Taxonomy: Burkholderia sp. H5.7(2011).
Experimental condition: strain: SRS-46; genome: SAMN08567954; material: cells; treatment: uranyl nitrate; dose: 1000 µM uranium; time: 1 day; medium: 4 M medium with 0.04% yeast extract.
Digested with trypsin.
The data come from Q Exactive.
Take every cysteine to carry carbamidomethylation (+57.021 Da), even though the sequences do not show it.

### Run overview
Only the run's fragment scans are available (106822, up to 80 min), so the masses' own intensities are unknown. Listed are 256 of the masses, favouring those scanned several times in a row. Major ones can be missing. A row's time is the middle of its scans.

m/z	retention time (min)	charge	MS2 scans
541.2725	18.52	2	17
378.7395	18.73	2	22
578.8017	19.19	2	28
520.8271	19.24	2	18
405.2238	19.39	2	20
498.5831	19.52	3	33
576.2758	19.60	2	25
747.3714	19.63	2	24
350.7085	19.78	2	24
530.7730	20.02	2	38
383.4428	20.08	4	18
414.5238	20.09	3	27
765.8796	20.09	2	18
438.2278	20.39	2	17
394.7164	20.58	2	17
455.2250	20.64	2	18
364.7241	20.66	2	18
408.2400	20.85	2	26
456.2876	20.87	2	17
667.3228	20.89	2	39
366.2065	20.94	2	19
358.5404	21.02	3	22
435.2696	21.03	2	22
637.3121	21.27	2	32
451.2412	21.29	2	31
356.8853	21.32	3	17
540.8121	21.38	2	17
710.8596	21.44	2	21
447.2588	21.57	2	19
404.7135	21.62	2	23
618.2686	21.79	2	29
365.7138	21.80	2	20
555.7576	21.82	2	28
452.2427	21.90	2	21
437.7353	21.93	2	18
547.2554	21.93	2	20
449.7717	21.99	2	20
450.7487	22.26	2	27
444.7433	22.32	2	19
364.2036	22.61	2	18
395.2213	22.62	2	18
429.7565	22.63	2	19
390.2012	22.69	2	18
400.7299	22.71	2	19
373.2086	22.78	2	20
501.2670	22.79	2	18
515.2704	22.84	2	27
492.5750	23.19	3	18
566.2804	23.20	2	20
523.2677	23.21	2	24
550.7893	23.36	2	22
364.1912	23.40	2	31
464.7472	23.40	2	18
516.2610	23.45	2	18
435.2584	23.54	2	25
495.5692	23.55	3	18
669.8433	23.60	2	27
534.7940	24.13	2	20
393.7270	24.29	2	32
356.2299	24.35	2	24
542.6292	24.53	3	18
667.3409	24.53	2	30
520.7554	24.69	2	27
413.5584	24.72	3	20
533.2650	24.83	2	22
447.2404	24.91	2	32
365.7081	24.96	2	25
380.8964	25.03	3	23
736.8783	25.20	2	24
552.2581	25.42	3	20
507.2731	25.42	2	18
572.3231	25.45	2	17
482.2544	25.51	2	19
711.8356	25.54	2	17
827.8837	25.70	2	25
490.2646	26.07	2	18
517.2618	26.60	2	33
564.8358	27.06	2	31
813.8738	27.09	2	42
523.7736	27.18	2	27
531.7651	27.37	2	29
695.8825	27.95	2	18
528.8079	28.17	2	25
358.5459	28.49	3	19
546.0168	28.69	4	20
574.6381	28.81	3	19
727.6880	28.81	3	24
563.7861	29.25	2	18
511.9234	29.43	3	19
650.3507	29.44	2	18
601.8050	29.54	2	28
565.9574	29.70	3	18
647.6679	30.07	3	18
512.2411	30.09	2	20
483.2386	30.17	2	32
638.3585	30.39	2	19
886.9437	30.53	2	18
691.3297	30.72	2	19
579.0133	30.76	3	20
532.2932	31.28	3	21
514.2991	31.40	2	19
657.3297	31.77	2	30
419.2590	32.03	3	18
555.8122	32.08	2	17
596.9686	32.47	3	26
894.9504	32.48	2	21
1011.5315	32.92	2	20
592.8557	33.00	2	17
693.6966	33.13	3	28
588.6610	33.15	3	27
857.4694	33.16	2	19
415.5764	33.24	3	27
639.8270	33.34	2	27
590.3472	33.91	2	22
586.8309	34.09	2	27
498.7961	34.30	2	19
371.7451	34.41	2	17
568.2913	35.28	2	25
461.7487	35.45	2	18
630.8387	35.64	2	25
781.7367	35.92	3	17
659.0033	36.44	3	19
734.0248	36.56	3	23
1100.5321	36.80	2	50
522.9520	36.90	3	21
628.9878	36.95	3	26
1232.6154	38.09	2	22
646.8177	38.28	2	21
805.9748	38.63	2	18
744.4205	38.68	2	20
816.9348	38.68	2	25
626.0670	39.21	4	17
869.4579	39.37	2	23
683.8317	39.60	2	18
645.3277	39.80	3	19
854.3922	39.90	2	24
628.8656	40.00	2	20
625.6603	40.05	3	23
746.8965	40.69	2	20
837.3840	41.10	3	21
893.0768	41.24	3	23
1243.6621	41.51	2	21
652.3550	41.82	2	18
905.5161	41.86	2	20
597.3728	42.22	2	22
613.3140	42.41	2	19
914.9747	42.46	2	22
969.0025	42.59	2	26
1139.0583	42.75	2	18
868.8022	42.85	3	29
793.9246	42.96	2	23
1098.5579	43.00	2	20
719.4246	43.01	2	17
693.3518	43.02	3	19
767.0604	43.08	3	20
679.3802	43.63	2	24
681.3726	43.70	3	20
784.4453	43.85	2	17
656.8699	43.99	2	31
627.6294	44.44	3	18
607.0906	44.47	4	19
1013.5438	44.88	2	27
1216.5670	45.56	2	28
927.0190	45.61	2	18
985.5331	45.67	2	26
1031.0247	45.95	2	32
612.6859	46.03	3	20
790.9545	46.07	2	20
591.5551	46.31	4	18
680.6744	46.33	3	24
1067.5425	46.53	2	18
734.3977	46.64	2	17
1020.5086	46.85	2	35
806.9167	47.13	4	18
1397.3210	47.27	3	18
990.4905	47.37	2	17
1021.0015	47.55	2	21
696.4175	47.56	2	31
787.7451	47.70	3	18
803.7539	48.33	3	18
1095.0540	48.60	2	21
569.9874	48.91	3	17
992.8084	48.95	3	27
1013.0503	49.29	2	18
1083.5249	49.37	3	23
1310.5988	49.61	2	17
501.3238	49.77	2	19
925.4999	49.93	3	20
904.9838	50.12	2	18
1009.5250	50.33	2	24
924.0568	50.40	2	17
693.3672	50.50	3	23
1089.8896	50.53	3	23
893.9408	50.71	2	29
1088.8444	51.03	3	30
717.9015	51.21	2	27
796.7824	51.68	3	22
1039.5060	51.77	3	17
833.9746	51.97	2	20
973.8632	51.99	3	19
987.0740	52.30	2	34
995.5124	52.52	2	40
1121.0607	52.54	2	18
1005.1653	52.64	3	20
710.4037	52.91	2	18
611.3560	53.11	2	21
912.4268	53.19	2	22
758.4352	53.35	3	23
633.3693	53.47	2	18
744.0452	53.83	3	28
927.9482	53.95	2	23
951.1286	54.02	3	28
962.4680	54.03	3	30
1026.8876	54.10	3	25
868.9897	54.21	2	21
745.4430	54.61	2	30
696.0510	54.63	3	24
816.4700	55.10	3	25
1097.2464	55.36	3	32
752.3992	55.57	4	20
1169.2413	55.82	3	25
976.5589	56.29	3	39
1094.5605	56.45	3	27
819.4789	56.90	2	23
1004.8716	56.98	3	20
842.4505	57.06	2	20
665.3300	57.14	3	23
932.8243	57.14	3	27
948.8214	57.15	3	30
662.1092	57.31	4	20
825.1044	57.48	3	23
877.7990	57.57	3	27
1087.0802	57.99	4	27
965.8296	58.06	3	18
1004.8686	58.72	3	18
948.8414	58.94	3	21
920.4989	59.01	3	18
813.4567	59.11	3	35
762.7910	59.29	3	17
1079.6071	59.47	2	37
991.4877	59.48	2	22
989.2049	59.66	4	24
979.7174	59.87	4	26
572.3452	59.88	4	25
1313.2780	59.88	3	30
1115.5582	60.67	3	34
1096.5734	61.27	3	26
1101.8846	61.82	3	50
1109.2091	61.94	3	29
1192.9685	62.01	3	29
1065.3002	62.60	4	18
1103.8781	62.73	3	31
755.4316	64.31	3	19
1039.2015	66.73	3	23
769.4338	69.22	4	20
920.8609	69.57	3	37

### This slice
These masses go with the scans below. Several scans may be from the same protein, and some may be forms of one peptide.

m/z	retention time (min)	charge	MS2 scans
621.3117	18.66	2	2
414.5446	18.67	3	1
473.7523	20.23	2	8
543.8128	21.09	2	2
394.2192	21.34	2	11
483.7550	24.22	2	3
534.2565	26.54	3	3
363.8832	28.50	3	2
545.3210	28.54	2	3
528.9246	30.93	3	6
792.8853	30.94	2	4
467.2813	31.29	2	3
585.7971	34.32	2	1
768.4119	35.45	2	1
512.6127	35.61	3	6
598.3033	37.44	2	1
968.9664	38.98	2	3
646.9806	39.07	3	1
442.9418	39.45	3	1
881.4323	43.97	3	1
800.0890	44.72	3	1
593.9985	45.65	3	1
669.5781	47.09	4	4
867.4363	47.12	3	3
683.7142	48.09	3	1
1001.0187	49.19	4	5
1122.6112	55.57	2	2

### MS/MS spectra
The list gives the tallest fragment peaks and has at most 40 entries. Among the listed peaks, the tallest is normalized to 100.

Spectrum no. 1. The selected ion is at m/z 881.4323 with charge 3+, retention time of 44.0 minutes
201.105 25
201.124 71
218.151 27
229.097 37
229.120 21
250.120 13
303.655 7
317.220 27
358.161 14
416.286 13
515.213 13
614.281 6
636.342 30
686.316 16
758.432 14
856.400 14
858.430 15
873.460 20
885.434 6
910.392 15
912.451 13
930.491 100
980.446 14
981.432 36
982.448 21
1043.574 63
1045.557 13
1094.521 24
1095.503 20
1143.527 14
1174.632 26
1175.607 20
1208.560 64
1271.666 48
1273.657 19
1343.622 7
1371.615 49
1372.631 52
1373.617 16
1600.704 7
Suggested sequence: DIEETQGHAINYPMIGDDNLVVAK [99%]
Source protein: Peroxidase (BGV66_32510, A0A104RWS8, Burkholderia ubonensis)
Peak labels:
mz,ion
218.151,y(2)
317.220,y(3)
416.286,y(4)
758.432,y(7)
873.460,y(8)
930.491,y(9)
1043.574,y(10)
1174.632,y(11)
1271.666,y(12)
636.342,y(12)(2+)
229.120,b(2)
358.161,b(3)
910.392,b(8)
981.432,b(9)
1094.521,b(10)
1208.560,b(11)
1371.615,b(12)
686.316,b(12)(2+)
858.430,y(16)-17(2+)
201.124,a(2)
1343.622,a(12)

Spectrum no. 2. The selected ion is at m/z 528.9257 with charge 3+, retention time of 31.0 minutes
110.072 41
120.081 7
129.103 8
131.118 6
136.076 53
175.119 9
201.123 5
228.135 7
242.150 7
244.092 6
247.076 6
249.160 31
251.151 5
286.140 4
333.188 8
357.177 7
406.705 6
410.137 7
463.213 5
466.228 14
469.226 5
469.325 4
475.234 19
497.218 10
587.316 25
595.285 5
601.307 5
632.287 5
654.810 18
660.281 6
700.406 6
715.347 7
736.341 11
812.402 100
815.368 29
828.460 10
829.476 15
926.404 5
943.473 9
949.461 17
Suggested sequence: unidentified

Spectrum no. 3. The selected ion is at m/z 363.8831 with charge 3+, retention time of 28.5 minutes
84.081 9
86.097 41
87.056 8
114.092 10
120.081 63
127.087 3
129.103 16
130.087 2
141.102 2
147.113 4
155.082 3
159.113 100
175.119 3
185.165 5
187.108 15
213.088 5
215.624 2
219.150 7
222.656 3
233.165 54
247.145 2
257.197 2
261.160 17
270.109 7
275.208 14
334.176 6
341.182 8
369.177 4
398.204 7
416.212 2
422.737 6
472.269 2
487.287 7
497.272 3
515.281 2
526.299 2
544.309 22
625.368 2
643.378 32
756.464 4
Suggested sequence: SVFVIGPDKK [85%]; alternatively SVFIVGPDKK [15%]
The peaks leave doubt about the order of one residue pair.
Source protein: a variant or close relative of Peroxidase (BGV66_32510, A0A104RWS8, Burkholderia ubonensis)
Peak labels (top candidate):
mz,ion
147.113,y(1)
275.208,y(2)
487.287,y(4)
544.309,y(5)
756.464,y(7)
187.108,b(2)
334.176,b(3)
472.269,b(9)(2+)
129.103,y(1)-18
130.087,y(1)-17
257.197,y(2)-18
526.299,y(5)-18
159.113,a(2)
127.087,int(GP-28)
155.082,int(GP)
213.088,int(PD)
219.150,int(VF-28)
247.145,int(VF)
270.109,int(GPD)
341.182,int(PDK)
398.204,int(GPDK)
84.081,immonium K-17
86.097,immonium L/I
120.081,immonium F

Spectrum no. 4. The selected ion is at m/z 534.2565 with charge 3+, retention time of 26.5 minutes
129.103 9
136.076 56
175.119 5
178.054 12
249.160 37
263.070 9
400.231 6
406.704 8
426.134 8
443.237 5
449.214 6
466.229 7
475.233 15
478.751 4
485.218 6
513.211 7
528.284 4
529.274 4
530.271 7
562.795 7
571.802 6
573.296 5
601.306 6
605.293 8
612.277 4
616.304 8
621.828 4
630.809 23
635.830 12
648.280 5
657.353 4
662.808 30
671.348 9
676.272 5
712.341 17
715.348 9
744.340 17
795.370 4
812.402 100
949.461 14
Suggested sequence: no peptide assigned

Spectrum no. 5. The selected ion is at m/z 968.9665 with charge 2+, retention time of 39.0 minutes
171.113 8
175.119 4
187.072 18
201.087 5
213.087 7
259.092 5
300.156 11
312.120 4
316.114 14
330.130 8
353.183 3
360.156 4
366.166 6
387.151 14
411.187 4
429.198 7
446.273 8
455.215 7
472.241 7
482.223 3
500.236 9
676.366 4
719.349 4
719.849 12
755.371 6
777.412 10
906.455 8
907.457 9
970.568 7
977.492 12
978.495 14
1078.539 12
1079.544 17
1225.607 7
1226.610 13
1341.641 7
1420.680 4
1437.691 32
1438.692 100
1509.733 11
Suggested sequence: LGEEAPDFTAETTEGTIR [99%]
Source protein: Peroxidase (BGV66_32510, A0A104RWS8, Burkholderia ubonensis)
Peak labels:
mz,ion
175.119,y(1)
446.273,y(4)
676.366,y(6)
777.412,y(7)
906.455,y(8)
977.492,y(9)
1078.539,y(10)
1225.607,y(11)
1437.691,y(13)
719.349,y(13)(2+)
171.113,b(2)
300.156,b(3)
429.198,b(4)
500.236,b(5)
411.187,b(4)-18
482.223,b(5)-18
472.241,a(5)
312.120,int(EEA-18)
316.114,int(GEE)
330.130,int(EEA)
360.156,int(PDF)
387.151,int(GEEA)
907.457,y(8) M+1
978.495,y(9) M+1

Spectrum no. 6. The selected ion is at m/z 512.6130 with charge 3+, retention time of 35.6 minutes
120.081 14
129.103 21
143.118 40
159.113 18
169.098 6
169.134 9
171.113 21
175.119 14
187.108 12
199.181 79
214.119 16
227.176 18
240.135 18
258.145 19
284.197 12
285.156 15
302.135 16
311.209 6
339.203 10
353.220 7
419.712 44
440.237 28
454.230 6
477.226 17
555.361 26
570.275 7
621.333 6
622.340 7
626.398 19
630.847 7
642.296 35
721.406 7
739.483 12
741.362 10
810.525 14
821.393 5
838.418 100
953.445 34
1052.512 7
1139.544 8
Suggested sequence: IIGLSVDPVSDHQR [99%]
Source protein: Peroxidase (BGV66_32510, A0A104RWS8, Burkholderia ubonensis)
Peak labels:
mz,ion
175.119,y(1)
440.237,y(3)
642.296,y(5)
741.362,y(6)
838.418,y(7)
419.712,y(7)(2+)
953.445,y(8)
477.226,y(8)(2+)
1052.512,y(9)
1139.544,y(10)
570.275,y(10)(2+)
227.176,b(2)
284.197,b(3)
821.393,y(7)-17
199.181,a(2)
143.118,int(IG-28)
159.113,int(SV-28)
169.098,int(SV-18)
171.113,int(IG)
187.108,int(SV)
240.135,int(GLS-18)
258.145,int(GLS)
302.135,int(SVD)

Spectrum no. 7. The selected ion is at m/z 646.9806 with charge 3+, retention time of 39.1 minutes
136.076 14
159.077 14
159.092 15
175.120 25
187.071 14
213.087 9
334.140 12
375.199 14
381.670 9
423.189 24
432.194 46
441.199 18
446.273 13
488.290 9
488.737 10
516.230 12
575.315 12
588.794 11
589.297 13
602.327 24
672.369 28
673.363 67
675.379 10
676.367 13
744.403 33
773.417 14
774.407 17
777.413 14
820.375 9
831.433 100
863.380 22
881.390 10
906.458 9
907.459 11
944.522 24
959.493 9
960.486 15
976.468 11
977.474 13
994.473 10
Suggested sequence: LGEEAPDFTAETTEGTIR via the M+2 peak [90%]
Source protein: Peroxidase (BGV66_32510, A0A104RWS8, Burkholderia ubonensis)
Peak labels:
mz,ion
175.120,y(1)
446.273,y(4)
575.315,y(5)
676.367,y(6)
777.413,y(7)
906.458,y(8)
959.493,y(9)-18
907.459,y(8) M+1

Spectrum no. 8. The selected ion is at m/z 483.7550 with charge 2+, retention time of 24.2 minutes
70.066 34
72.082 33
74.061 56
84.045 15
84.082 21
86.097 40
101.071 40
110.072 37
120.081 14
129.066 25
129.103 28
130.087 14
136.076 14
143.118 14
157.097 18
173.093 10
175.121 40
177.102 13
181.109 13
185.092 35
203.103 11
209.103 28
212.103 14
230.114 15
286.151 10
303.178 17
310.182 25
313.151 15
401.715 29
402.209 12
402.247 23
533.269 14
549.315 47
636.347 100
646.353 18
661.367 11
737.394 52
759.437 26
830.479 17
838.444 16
Suggested sequence: GATTSFVQR [99%]
Source protein: Sulfate transporter subunit (C5615_31715, A0A2S8IAU1, Burkholderia cepacia)
Peak labels:
mz,ion
175.121,y(1)
303.178,y(2)
402.247,y(3)
549.315,y(4)
636.347,y(5)
737.394,y(6)
838.444,y(7)
129.066,b(2)
230.114,b(3)
286.151,y(2)-17
212.103,b(3)-18
313.151,b(4)-18
101.071,a(2)
173.093,int(AT)
185.092,int(TT-18)
203.103,int(TT)
72.082,immonium V
74.061,immonium T
84.045,immonium Q-17
120.081,immonium F

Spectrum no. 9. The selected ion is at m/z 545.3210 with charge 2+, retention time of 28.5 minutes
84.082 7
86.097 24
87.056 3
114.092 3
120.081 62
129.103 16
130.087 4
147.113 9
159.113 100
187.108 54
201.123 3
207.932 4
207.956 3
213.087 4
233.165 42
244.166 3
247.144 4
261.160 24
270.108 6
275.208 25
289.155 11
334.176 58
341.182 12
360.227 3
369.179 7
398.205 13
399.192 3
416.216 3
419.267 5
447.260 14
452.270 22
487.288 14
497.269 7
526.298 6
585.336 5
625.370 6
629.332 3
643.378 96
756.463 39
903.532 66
Suggested sequence: SVFIVGPDKK [70%]
Peak labels:
mz,ion
147.113,y(1)
275.208,y(2)
487.288,y(4)
643.378,y(6)
756.463,y(7)
903.532,y(8)
452.270,y(8)(2+)
187.108,b(2)
334.176,b(3)
447.260,b(4)
129.103,y(1)-18
130.087,y(1)-17
526.298,y(5)-18
625.370,y(6)-18
585.336,b(6)-18
159.113,a(2)
419.267,a(4)
213.087,int(PD)
233.165,int(FI-28)
247.144,int(VF)
261.160,int(FI)
270.108,int(GPD)
341.182,int(PDK)
360.227,int(VFI)
369.179,int(VGPD)
398.205,int(GPDK)
84.082,immonium K-17
86.097,immonium L/I
120.081,immonium F

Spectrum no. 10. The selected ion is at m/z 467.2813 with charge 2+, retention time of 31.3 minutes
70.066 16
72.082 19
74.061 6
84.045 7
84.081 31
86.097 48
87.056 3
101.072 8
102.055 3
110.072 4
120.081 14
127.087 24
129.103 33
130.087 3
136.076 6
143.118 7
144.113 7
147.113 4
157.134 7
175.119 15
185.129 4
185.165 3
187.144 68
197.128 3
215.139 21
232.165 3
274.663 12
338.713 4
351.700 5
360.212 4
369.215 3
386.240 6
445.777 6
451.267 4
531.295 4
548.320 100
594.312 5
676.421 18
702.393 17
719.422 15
Suggested sequence: TLK(+43.01)PYLR [90%]
Source protein: Peroxidase (BGV66_32510, A0A104RWS8, Burkholderia ubonensis)
Peak labels:
mz,ion
175.119,y(1)
451.267,y(3)
548.320,y(4)
274.663,y(4)(2+)
719.422,y(5)
360.212,y(5)(2+)
215.139,b(2)
386.240,b(3)
531.295,y(4)-17
702.393,y(5)-17
351.700,y(5)-17(2+)
197.128,b(2)-18
369.215,b(3)-17
74.061,a(1)
187.144,a(2)
70.066,immonium P
86.097,immonium L/I
136.076,immonium Y

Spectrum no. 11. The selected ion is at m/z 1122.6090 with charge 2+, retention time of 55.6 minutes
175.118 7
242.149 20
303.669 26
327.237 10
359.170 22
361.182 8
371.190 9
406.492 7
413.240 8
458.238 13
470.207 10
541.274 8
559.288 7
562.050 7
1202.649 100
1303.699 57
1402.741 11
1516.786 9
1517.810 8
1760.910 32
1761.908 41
Suggested sequence: LAGLEPFNVTPGTLFINVGER [90%]
Source protein: a variant or close relative of Methionine synthase (CO711_06930, A0ABM6NWL8, Burkholderia cepacia)
Peak labels:
mz,ion
175.118,y(1)
361.182,y(3)
1202.649,y(11)
1303.699,y(12)
1402.741,y(13)
1516.786,y(14)
1760.910,y(16)
242.149,b(3)
359.170,int(PFN)
371.190,int(AGLE)
458.238,int(PFNV)
559.288,int(PFNVT)
1761.908,y(16) M+1

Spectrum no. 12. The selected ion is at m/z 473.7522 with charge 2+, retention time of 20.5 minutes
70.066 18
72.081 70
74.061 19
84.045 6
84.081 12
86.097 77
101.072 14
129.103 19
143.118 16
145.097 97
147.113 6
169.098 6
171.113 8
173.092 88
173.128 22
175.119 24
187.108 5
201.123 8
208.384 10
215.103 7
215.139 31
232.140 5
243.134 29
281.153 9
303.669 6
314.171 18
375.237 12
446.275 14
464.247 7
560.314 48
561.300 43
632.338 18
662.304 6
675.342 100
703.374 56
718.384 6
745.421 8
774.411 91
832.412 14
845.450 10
Suggested sequence: TAVDNATVR [99%]
Source protein: Peroxidase (BGV66_32510, A0A104RWS8, Burkholderia ubonensis)
Peak labels:
mz,ion
175.119,y(1)
375.237,y(3)
446.275,y(4)
560.314,y(5)
675.342,y(6)
774.411,y(7)
845.450,y(8)
173.092,b(2)
74.061,a(1)
145.097,a(2)
143.118,int(AV-28)
171.113,int(AV)
173.128,int(TV-28)
187.108,int(VD-28)
201.123,int(TV)
215.103,int(VD)
72.081,immonium V

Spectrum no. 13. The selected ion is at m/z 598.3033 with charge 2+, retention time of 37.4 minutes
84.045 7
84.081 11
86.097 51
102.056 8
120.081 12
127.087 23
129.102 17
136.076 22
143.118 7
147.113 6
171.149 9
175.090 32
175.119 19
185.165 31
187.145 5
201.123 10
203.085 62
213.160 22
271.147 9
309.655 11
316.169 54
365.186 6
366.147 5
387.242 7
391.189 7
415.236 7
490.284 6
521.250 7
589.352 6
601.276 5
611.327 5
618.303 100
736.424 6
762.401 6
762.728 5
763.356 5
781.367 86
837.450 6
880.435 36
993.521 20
Suggested sequence: AMLVYPMSAGR [99%]
Source protein: Peroxidase (BGV66_32510, A0A104RWS8, Burkholderia ubonensis)
Peak labels:
mz,ion
175.119,y(1)
521.250,y(5)
618.303,y(6)
309.655,y(6)(2+)
781.367,y(7)
391.189,y(7)(2+)
880.435,y(8)
993.521,y(9)
203.085,b(2)
316.169,b(3)
415.236,b(4)
601.276,y(6)-17
763.356,y(7)-18
175.090,a(2)
387.242,a(4)
185.165,int(LV-28)
213.160,int(LV)
86.097,immonium L/I
136.076,immonium Y

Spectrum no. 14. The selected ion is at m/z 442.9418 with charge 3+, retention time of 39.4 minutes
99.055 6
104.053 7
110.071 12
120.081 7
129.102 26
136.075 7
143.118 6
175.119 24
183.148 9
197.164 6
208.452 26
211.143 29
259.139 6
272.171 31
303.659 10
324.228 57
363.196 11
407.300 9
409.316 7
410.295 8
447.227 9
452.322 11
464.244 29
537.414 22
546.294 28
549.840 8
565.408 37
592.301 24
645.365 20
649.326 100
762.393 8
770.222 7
Suggested sequence: KIPLLIGGATTSR [99%]
Source protein: Methionine synthase (CO711_06930, A0ABM6NWL8, Burkholderia cepacia)
Peak labels:
mz,ion
175.119,y(1)
363.196,y(3)
464.244,y(4)
592.301,y(6)
649.326,y(7)
452.322,b(4)
565.408,b(5)
447.227,y(4)-17
259.139,y(5)-18(2+)
537.414,a(5)
183.148,int(IP-28)
211.143,int(IP)
324.228,int(IPL)

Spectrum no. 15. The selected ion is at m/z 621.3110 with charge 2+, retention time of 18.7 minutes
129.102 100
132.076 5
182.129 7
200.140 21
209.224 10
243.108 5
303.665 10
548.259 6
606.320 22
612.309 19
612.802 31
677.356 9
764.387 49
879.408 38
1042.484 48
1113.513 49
Suggested sequence: KAYDSATGTATR [99%]
Source protein: Thioredoxin family protein (BW685_06250, A0A1R1JGT5, Burkholderia ubonensis)
Peak labels:
mz,ion
606.320,y(6)
303.665,y(6)(2+)
677.356,y(7)
764.387,y(8)
879.408,y(9)
1042.484,y(10)
1113.513,y(11)
200.140,b(2)
548.259,y(11)-18(2+)
182.129,b(2)-18
612.309,parent-18(2+)
612.802,parent-17(2+)

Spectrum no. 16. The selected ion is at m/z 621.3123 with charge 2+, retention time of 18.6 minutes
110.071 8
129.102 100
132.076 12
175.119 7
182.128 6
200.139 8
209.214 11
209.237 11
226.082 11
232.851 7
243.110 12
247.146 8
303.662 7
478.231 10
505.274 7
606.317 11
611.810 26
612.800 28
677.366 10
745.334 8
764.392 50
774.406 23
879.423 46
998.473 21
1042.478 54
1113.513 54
Same precursor as scan 15 and at about the same time. The peaks in common include that scan's b(2), y(6), y(6)(2+), y(7), y(8), y(9), y(10) and y(11).
Suggested sequence: KAYDSATGTATR [99%]
Source protein: Thioredoxin family protein (BW685_06250, A0A1R1JGT5, Burkholderia ubonensis)
Peak labels:
mz,ion
175.119,y(1)
505.274,y(5)
606.317,y(6)
303.662,y(6)(2+)
677.366,y(7)
764.392,y(8)
879.423,y(9)
1042.478,y(10)
1113.513,y(11)
200.139,b(2)
478.231,b(4)
182.128,b(2)-18
612.800,parent-17(2+)

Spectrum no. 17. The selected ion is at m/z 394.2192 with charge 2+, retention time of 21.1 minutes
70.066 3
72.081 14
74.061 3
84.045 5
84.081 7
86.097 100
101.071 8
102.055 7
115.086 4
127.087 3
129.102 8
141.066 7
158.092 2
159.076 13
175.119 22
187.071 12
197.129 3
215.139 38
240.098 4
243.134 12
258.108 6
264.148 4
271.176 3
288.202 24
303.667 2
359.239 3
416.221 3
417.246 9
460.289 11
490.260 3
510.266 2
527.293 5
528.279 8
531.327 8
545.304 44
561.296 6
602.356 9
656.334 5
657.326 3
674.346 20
Suggested sequence: no peptide assigned

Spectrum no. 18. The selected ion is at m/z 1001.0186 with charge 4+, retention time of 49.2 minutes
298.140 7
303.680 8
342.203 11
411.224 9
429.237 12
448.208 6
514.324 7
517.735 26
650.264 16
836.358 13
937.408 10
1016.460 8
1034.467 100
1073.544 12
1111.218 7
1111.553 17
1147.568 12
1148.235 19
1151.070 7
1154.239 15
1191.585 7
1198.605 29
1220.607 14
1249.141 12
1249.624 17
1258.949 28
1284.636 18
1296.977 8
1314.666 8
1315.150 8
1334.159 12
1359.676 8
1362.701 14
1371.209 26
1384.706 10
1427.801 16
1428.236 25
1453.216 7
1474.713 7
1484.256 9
Suggested sequence: LLDSLQLNAQHTVATPVNWRPGDDVIIPTSVSDDDAK [99%]
Source protein: Peroxidase (BGV66_32510, A0A104RWS8, Burkholderia ubonensis)
Peak labels:
mz,ion
448.208,y(4)
650.264,y(6)
836.358,y(8)
937.408,y(9)
1034.467,y(10)
517.735,y(10)(2+)
1147.568,y(11)
1359.676,y(13)
1474.713,y(14)
1198.605,y(22)(2+)
1284.636,y(24)(2+)
1334.159,y(25)(2+)
1384.706,y(26)(2+)
1453.216,y(27)(2+)
1073.544,y(30)(3+)
1111.218,y(31)(3+)
1191.585,y(33)(3+)
1220.607,y(34)(3+)
1258.949,y(35)(3+)
342.203,b(3)
429.237,b(4)
1371.209,b(25)(2+)
1016.460,y(10)-18
411.224,b(4)-18
1362.701,b(25)-17(2+)
1111.553,y(31)(3+) M+1

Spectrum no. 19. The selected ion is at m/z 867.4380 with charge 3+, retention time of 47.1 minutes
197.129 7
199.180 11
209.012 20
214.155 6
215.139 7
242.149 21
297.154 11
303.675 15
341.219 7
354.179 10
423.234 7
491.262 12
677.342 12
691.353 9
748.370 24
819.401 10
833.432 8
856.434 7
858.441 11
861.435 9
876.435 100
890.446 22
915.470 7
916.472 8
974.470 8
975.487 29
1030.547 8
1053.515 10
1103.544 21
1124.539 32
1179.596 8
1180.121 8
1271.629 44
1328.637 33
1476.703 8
Suggested sequence: not identified

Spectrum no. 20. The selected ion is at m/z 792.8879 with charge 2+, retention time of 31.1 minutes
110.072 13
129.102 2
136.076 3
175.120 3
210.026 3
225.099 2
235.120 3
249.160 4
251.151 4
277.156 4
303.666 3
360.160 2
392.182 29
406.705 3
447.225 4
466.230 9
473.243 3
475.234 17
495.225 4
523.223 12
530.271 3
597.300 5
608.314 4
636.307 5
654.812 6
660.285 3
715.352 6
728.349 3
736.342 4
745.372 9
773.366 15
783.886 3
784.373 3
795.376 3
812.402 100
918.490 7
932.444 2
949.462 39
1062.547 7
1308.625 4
Suggested sequence: none found

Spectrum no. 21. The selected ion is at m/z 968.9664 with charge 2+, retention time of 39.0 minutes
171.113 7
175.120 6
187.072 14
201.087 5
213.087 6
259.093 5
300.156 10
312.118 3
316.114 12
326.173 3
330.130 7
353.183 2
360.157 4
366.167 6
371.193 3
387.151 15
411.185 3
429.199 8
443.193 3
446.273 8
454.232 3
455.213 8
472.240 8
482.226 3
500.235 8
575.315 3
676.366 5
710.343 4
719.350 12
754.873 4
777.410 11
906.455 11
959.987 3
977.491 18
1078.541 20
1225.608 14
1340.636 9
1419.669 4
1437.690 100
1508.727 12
Same precursor as scan 5 and at about the same time. The peaks in common include scan 5's y(6), y(7), y(8), y(9), y(10), y(11), y(13) and y(13)(2+).
Suggested sequence: LGEEAPDFTAETTEGTIR [99%]
Source protein: Peroxidase (BGV66_32510, A0A104RWS8, Burkholderia ubonensis)
Peak labels:
mz,ion
175.120,y(1)
446.273,y(4)
575.315,y(5)
676.366,y(6)
777.410,y(7)
906.455,y(8)
977.491,y(9)
1078.541,y(10)
1225.608,y(11)
1340.636,y(12)
1437.690,y(13)
719.350,y(13)(2+)
1508.727,y(14)
754.873,y(14)(2+)
171.113,b(2)
300.156,b(3)
429.199,b(4)
500.235,b(5)
1419.669,y(13)-18
710.343,y(13)-18(2+)
411.185,b(4)-18
482.226,b(5)-18
472.240,a(5)
187.072,int(GE)
201.087,int(EA)
213.087,int(PD)
259.093,int(EE)
312.118,int(EEA-18)
316.114,int(GEE)
330.130,int(EEA)
360.157,int(PDF)
387.151,int(GEEA)

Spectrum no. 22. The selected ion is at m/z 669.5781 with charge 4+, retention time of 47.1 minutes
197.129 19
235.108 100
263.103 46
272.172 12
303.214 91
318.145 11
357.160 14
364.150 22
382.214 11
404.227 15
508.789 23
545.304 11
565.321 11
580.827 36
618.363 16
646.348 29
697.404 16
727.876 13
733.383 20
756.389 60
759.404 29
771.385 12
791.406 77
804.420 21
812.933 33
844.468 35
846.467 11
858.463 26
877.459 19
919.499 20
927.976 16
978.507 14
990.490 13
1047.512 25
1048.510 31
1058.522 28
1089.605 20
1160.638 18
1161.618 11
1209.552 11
Suggested sequence: DFTPVCTTELGYMAGLKPEFDKR [99%]
Source protein: Peroxidase (BGV66_32510, A0A104RWS8, Burkholderia ubonensis)
Peak labels:
mz,ion
303.214,y(2)
791.406,y(6)
919.499,y(7)
1089.605,y(9)
545.304,y(9)(2+)
1160.638,y(10)
580.827,y(10)(2+)
646.348,y(11)(2+)
727.876,y(12)(2+)
756.389,y(13)(2+)
812.933,y(14)(2+)
877.459,y(15)(2+)
927.976,y(16)(2+)
978.507,y(17)(2+)
1058.522,y(18)(2+)
771.385,y(20)(3+)
263.103,b(2)
364.150,b(3)
804.420,y(14)-17(2+)
235.108,a(2)
197.129,int(PV)
357.160,int(PVC)

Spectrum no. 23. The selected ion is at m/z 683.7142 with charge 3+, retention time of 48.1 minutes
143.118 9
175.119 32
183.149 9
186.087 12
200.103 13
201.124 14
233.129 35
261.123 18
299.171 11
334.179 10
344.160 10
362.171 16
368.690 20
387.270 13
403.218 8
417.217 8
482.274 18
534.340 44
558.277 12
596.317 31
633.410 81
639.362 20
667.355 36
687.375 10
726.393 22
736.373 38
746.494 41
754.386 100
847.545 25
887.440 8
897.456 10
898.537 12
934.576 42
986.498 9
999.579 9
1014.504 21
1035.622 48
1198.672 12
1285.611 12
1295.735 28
Suggested sequence: RLPDNASPYTSTIVFLVR [99%]
Source protein: Sulfate transporter subunit (C5615_31715, A0A2S8IAU1, Burkholderia cepacia)
Peak labels:
mz,ion
175.119,y(1)
387.270,y(3)
534.340,y(4)
633.410,y(5)
746.494,y(6)
847.545,y(7)
934.576,y(8)
1035.622,y(9)
1198.672,y(10)
1295.735,y(11)
482.274,b(4)
596.317,b(5)
667.355,b(6)
334.179,b(6)(2+)
754.386,b(7)
1014.504,b(9)
558.277,b(10)(2+)
639.362,y(11)-18(2+)
233.129,b(4)-17(2+)
736.373,b(7)-18
368.690,b(7)-18(2+)
417.217,b(8)-18(2+)
1285.611,b(12)-18
726.393,a(7)
186.087,int(NA)
261.123,int(PY)
344.160,int(PYT-18)
362.171,int(PYT)
403.218,int(TSTI)

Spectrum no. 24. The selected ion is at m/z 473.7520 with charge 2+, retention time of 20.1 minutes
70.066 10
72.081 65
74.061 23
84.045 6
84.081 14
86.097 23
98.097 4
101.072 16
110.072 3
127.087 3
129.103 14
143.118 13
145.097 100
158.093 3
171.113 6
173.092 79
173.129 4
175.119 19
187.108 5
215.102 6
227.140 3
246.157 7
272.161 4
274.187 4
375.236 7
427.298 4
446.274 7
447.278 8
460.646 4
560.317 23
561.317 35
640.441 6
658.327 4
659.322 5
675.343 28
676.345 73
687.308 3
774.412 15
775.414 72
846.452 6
Same precursor as scan 12 and at about the same time. The peaks in common include scan 12's b(2), y(1), y(3), y(4), y(5), y(6) and y(7).
Suggested sequence: TAVDNATVR [99%]
Source protein: Peroxidase (BGV66_32510, A0A104RWS8, Burkholderia ubonensis)
Peak labels:
mz,ion
175.119,y(1)
274.187,y(2)
375.236,y(3)
446.274,y(4)
560.317,y(5)
675.343,y(6)
774.412,y(7)
173.092,b(2)
272.161,b(3)
158.093,y(1)-17
74.061,a(1)
145.097,a(2)
143.118,int(AV-28)
171.113,int(AV)
187.108,int(VD-28)
215.102,int(VD)
72.081,immonium V

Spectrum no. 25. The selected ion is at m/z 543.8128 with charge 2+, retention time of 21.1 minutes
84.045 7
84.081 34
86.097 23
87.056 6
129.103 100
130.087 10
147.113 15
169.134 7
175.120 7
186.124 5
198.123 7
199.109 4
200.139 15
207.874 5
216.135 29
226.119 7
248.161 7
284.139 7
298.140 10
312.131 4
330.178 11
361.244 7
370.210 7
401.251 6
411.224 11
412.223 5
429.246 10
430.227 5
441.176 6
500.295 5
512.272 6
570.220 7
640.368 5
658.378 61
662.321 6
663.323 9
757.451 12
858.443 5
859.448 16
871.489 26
Suggested sequence: SKNVPAELTK [99%]
Source protein: Sulfate transporter subunit (C5615_31715, A0A2S8IAU1, Burkholderia cepacia)
Peak labels:
mz,ion
147.113,y(1)
248.161,y(2)
361.244,y(3)
658.378,y(6)
757.451,y(7)
871.489,y(8)
500.295,y(9)(2+)
216.135,b(2)
330.178,b(3)
429.246,b(4)
129.103,y(1)-18
130.087,y(1)-17
640.368,y(6)-18
198.123,b(2)-18
199.109,b(2)-17
412.223,b(4)-17
401.251,a(4)
298.140,int(PAE)
411.224,int(PAEL)
512.272,int(PAELT)
84.045,immonium E-18
84.081,immonium K-17
86.097,immonium L/I
87.056,immonium N

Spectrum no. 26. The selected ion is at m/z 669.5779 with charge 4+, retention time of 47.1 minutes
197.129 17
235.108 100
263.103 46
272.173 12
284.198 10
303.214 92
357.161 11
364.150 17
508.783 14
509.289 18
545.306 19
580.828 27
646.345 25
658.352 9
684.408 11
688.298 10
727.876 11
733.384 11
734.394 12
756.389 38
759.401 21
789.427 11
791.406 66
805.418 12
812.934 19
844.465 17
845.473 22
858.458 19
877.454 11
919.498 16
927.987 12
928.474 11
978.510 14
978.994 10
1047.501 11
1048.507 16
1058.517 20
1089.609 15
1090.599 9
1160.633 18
Same precursor as scan 22 and at about the same time. Shared peaks include that scan's y(11)(2+), y(12)(2+), y(13)(2+), y(14)(2+), y(15)(2+), y(16)(2+), y(17)(2+) and y(18)(2+).
Suggested sequence: DFTPVCTTELGYMAGLKPEFDKR [99%]
Source protein: Peroxidase (BGV66_32510, A0A104RWS8, Burkholderia ubonensis)
Peak labels:
mz,ion
303.214,y(2)
791.406,y(6)
919.498,y(7)
1089.609,y(9)
545.306,y(9)(2+)
1160.633,y(10)
580.828,y(10)(2+)
646.345,y(11)(2+)
727.876,y(12)(2+)
756.389,y(13)(2+)
812.934,y(14)(2+)
877.454,y(15)(2+)
927.987,y(16)(2+)
978.510,y(17)(2+)
1058.517,y(18)(2+)
263.103,b(2)
364.150,b(3)
235.108,a(2)
197.129,int(PV)
357.161,int(PVC)
688.298,int(PVCTTE)

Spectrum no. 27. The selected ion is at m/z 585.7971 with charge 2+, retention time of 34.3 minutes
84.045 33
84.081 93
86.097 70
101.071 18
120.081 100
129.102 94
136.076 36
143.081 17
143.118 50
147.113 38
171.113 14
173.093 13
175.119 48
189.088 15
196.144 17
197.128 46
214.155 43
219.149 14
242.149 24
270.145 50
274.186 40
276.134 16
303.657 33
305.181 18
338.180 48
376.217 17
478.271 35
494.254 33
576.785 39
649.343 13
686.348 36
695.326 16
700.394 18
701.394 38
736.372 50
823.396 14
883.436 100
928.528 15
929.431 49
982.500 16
Suggested sequence: STVFSQQAFR [90%]
Source protein: Thioredoxin family protein (BW685_06250, A0A1R1JGT5, Burkholderia ubonensis)
Peak labels:
mz,ion
175.119,y(1)
649.343,y(5)
736.372,y(6)
883.436,y(7)
982.500,y(8)
189.088,b(2)
270.145,b(3)-18
576.785,parent-18(2+)
84.045,immonium Q-17
101.071,immonium Q
120.081,immonium F

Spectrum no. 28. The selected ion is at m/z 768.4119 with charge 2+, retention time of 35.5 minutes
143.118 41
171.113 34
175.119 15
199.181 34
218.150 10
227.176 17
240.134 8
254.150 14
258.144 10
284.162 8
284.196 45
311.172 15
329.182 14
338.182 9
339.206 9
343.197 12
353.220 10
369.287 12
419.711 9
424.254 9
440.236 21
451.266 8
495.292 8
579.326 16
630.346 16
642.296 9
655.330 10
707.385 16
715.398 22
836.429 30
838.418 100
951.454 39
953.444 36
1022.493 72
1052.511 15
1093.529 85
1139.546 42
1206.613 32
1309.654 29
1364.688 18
The same neutral mass as scan 6, in a different charge state and at about the same time. The peaks in common include that scan's y(1), y(3), y(5), y(7), y(7)(2+), y(8), y(9) and y(10).
Suggested sequence: IIGLSVDPVSDHQR [99%]
Source protein: Peroxidase (BGV66_32510, A0A104RWS8, Burkholderia ubonensis)
Peak labels:
mz,ion
175.119,y(1)
440.236,y(3)
642.296,y(5)
838.418,y(7)
419.711,y(7)(2+)
953.444,y(8)
1052.511,y(9)
1139.546,y(10)
1309.654,y(12)
655.330,y(12)(2+)
227.176,b(2)
284.196,b(3)
199.181,a(2)
240.134,int(GLS-18)
258.144,int(GLS)
284.162,int(PVS)
Looks chimeric with: AVGTLAADEQGALYR (2+, m/z 767.90): b(2) 171.113, b(4) 329.182, y(2) 338.182, y(3) 451.266, y(5) 579.326, y(6) 707.385, y(7) 836.429, y(8) 951.454, y(9) 1022.493, y(10) 1093.529, y(11) 1206.613, y(13) 1364.688

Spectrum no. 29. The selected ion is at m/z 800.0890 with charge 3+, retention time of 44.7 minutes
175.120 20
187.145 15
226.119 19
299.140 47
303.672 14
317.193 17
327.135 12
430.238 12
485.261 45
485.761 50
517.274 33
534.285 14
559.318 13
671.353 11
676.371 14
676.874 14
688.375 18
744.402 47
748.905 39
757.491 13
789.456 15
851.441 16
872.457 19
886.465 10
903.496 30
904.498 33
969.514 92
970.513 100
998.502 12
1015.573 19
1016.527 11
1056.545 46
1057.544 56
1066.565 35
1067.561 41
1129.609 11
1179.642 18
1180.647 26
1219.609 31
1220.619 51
Suggested sequence: KLAEAYLNYLYSPQGQEIAAR [99%]
Source protein: a variant or close relative of Sulfate transporter subunit (C5615_31715, A0A2S8IAU1, Burkholderia cepacia)
Peak labels:
mz,ion
175.120,y(1)
317.193,y(3)
559.318,y(5)
744.402,y(7)
872.457,y(8)
969.514,y(9)
485.261,y(9)(2+)
1056.545,y(10)
1219.609,y(11)
676.371,b(6)
789.456,b(7)
903.496,b(8)
1066.565,b(9)
1179.642,b(10)
886.465,b(8)-17
485.761,y(9)(2+) M+1
904.498,b(8) M+1
970.513,y(9) M+1
1057.544,y(10) M+1
1067.561,b(9) M+1

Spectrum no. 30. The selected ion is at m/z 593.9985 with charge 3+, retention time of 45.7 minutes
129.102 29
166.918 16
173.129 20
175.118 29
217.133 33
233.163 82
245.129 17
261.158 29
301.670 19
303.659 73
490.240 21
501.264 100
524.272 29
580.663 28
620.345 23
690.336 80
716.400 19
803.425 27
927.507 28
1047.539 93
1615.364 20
Suggested sequence: QAVAHLIPFIEEEKR [90%]
Source protein: Methionine synthase (CO711_06930, A0ABM6NWL8, Burkholderia cepacia)
Peak labels:
mz,ion
175.118,y(1)
690.336,y(5)
803.425,y(6)
1047.539,y(8)
524.272,y(8)(2+)
620.345,b(6)
490.240,b(5)-17
245.129,b(5)-18(2+)
301.670,b(6)-18(2+)
716.400,b(7)-17
233.163,int(FI-28)
261.158,int(FI)

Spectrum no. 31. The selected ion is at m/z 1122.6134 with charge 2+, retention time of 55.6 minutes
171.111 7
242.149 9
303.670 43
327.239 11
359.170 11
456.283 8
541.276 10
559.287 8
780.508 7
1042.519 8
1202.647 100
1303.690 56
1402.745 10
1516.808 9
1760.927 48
The same precursor as scan 11 and at about the same time. The peaks in common include scan 11's b(3), y(11), y(12), y(14) and y(16).
Suggested sequence: LAGLEPFNVTPGTLFINVGER [90%]
Source protein: a variant or close relative of Methionine synthase (CO711_06930, A0ABM6NWL8, Burkholderia cepacia)
Peak labels:
mz,ion
1202.647,y(11)
1303.690,y(12)
1516.808,y(14)
1760.927,y(16)
242.149,b(3)
171.111,int(GL)
359.170,int(PFN)
559.287,int(PFNVT)

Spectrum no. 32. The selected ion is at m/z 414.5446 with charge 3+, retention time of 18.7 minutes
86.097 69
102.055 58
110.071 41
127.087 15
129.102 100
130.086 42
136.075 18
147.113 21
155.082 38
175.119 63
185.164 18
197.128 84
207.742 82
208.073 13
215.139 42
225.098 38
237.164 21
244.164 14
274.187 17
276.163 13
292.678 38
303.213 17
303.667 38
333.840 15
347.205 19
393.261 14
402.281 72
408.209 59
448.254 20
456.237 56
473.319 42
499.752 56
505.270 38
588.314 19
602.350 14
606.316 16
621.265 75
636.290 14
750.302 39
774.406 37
The same neutral mass as scan 16, in a different charge state and at about the same time. The peaks in common include scan 16's y(1), y(5), y(6) and y(6)(2+).
Suggested sequence: KAYDSATGTATR [99%]
Source protein: Thioredoxin family protein (BW685_06250, A0A1R1JGT5, Burkholderia ubonensis)
Peak labels:
mz,ion
175.119,y(1)
276.163,y(2)
347.205,y(3)
448.254,y(4)
505.270,y(5)
606.316,y(6)
303.667,y(6)(2+)
636.290,b(6)
588.314,y(6)-18
136.075,immonium Y

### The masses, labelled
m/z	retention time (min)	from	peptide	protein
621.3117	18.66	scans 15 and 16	KAYDSATGTATR	Thioredoxin family protein (A0A1R1JGT5)
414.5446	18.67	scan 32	KAYDSATGTATR	Thioredoxin family protein (A0A1R1JGT5)
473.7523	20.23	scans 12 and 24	TAVDNATVR	Peroxidase (A0A104RWS8)
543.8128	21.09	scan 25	SKNVPAELTK	Sulfate transporter subunit (A0A2S8IAU1)
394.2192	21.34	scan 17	unknown	-
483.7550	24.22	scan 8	GATTSFVQR	Sulfate transporter subunit (A0A2S8IAU1)
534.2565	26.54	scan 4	unknown	-
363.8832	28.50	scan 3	SVFVIGPDKK	a variant or close relative of Peroxidase (A0A104RWS8)
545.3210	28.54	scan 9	SVFIVGPDKK (uncertain)	-
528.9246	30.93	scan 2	unknown	-
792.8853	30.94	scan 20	unknown	-
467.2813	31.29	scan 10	TLK(+43.01)PYLR	Peroxidase (A0A104RWS8)
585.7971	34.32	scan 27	STVFSQQAFR	Thioredoxin family protein (A0A1R1JGT5)
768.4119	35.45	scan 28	IIGLSVDPVSDHQR	Peroxidase (A0A104RWS8)
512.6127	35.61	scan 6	IIGLSVDPVSDHQR	Peroxidase (A0A104RWS8)
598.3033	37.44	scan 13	AMLVYPMSAGR	Peroxidase (A0A104RWS8)
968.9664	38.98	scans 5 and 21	LGEEAPDFTAETTEGTIR	Peroxidase (A0A104RWS8)
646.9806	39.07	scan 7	LGEEAPDFTAETTEGTIR via the M+2 peak	Peroxidase (A0A104RWS8)
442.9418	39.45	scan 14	KIPLLIGGATTSR	Methionine synthase (A0ABM6NWL8)
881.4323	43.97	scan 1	DIEETQGHAINYPMIGDDNLVVAK	Peroxidase (A0A104RWS8)
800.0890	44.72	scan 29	KLAEAYLNYLYSPQGQEIAAR	a variant or close relative of Sulfate transporter subunit (A0A2S8IAU1)
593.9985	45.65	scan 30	QAVAHLIPFIEEEKR	Methionine synthase (A0ABM6NWL8)
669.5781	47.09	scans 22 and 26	DFTPVCTTELGYMAGLKPEFDKR	Peroxidase (A0A104RWS8)
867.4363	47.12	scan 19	unknown	-
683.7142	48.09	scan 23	RLPDNASPYTSTIVFLVR	Sulfate transporter subunit (A0A2S8IAU1)
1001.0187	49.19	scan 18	LLDSLQLNAQHTVATPVNWRPGDDVIIPTSVSDDDAK	Peroxidase (A0A104RWS8)
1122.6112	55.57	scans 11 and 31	LAGLEPFNVTPGTLFINVGER	a variant or close relative of Methionine synthase (A0ABM6NWL8)

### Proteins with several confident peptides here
- Scans 1, 3, 5, 6, 7, 10, 12, 13, 18, 21, 22, 24, 26 and 28: 9 peptides of Peroxidase (BGV66_32510, A0A104RWS8, Burkholderia ubonensis) or of its close relatives.
- Scans 8, 23, 25 and 29: 4 peptides of Sulfate transporter subunit (C5615_31715, A0A2S8IAU1, Burkholderia cepacia) or of its close relatives.
- Scans 11, 14, 30 and 31: 3 peptides of Methionine synthase (CO711_06930, A0ABM6NWL8, Burkholderia cepacia) or of its close relatives.
- Scans 15, 16, 27 and 32: 2 peptides of Thioredoxin family protein (BW685_06250, A0A1R1JGT5, Burkholderia ubonensis). These scans cover residues 74-83 and 410-421 of its 522 residues.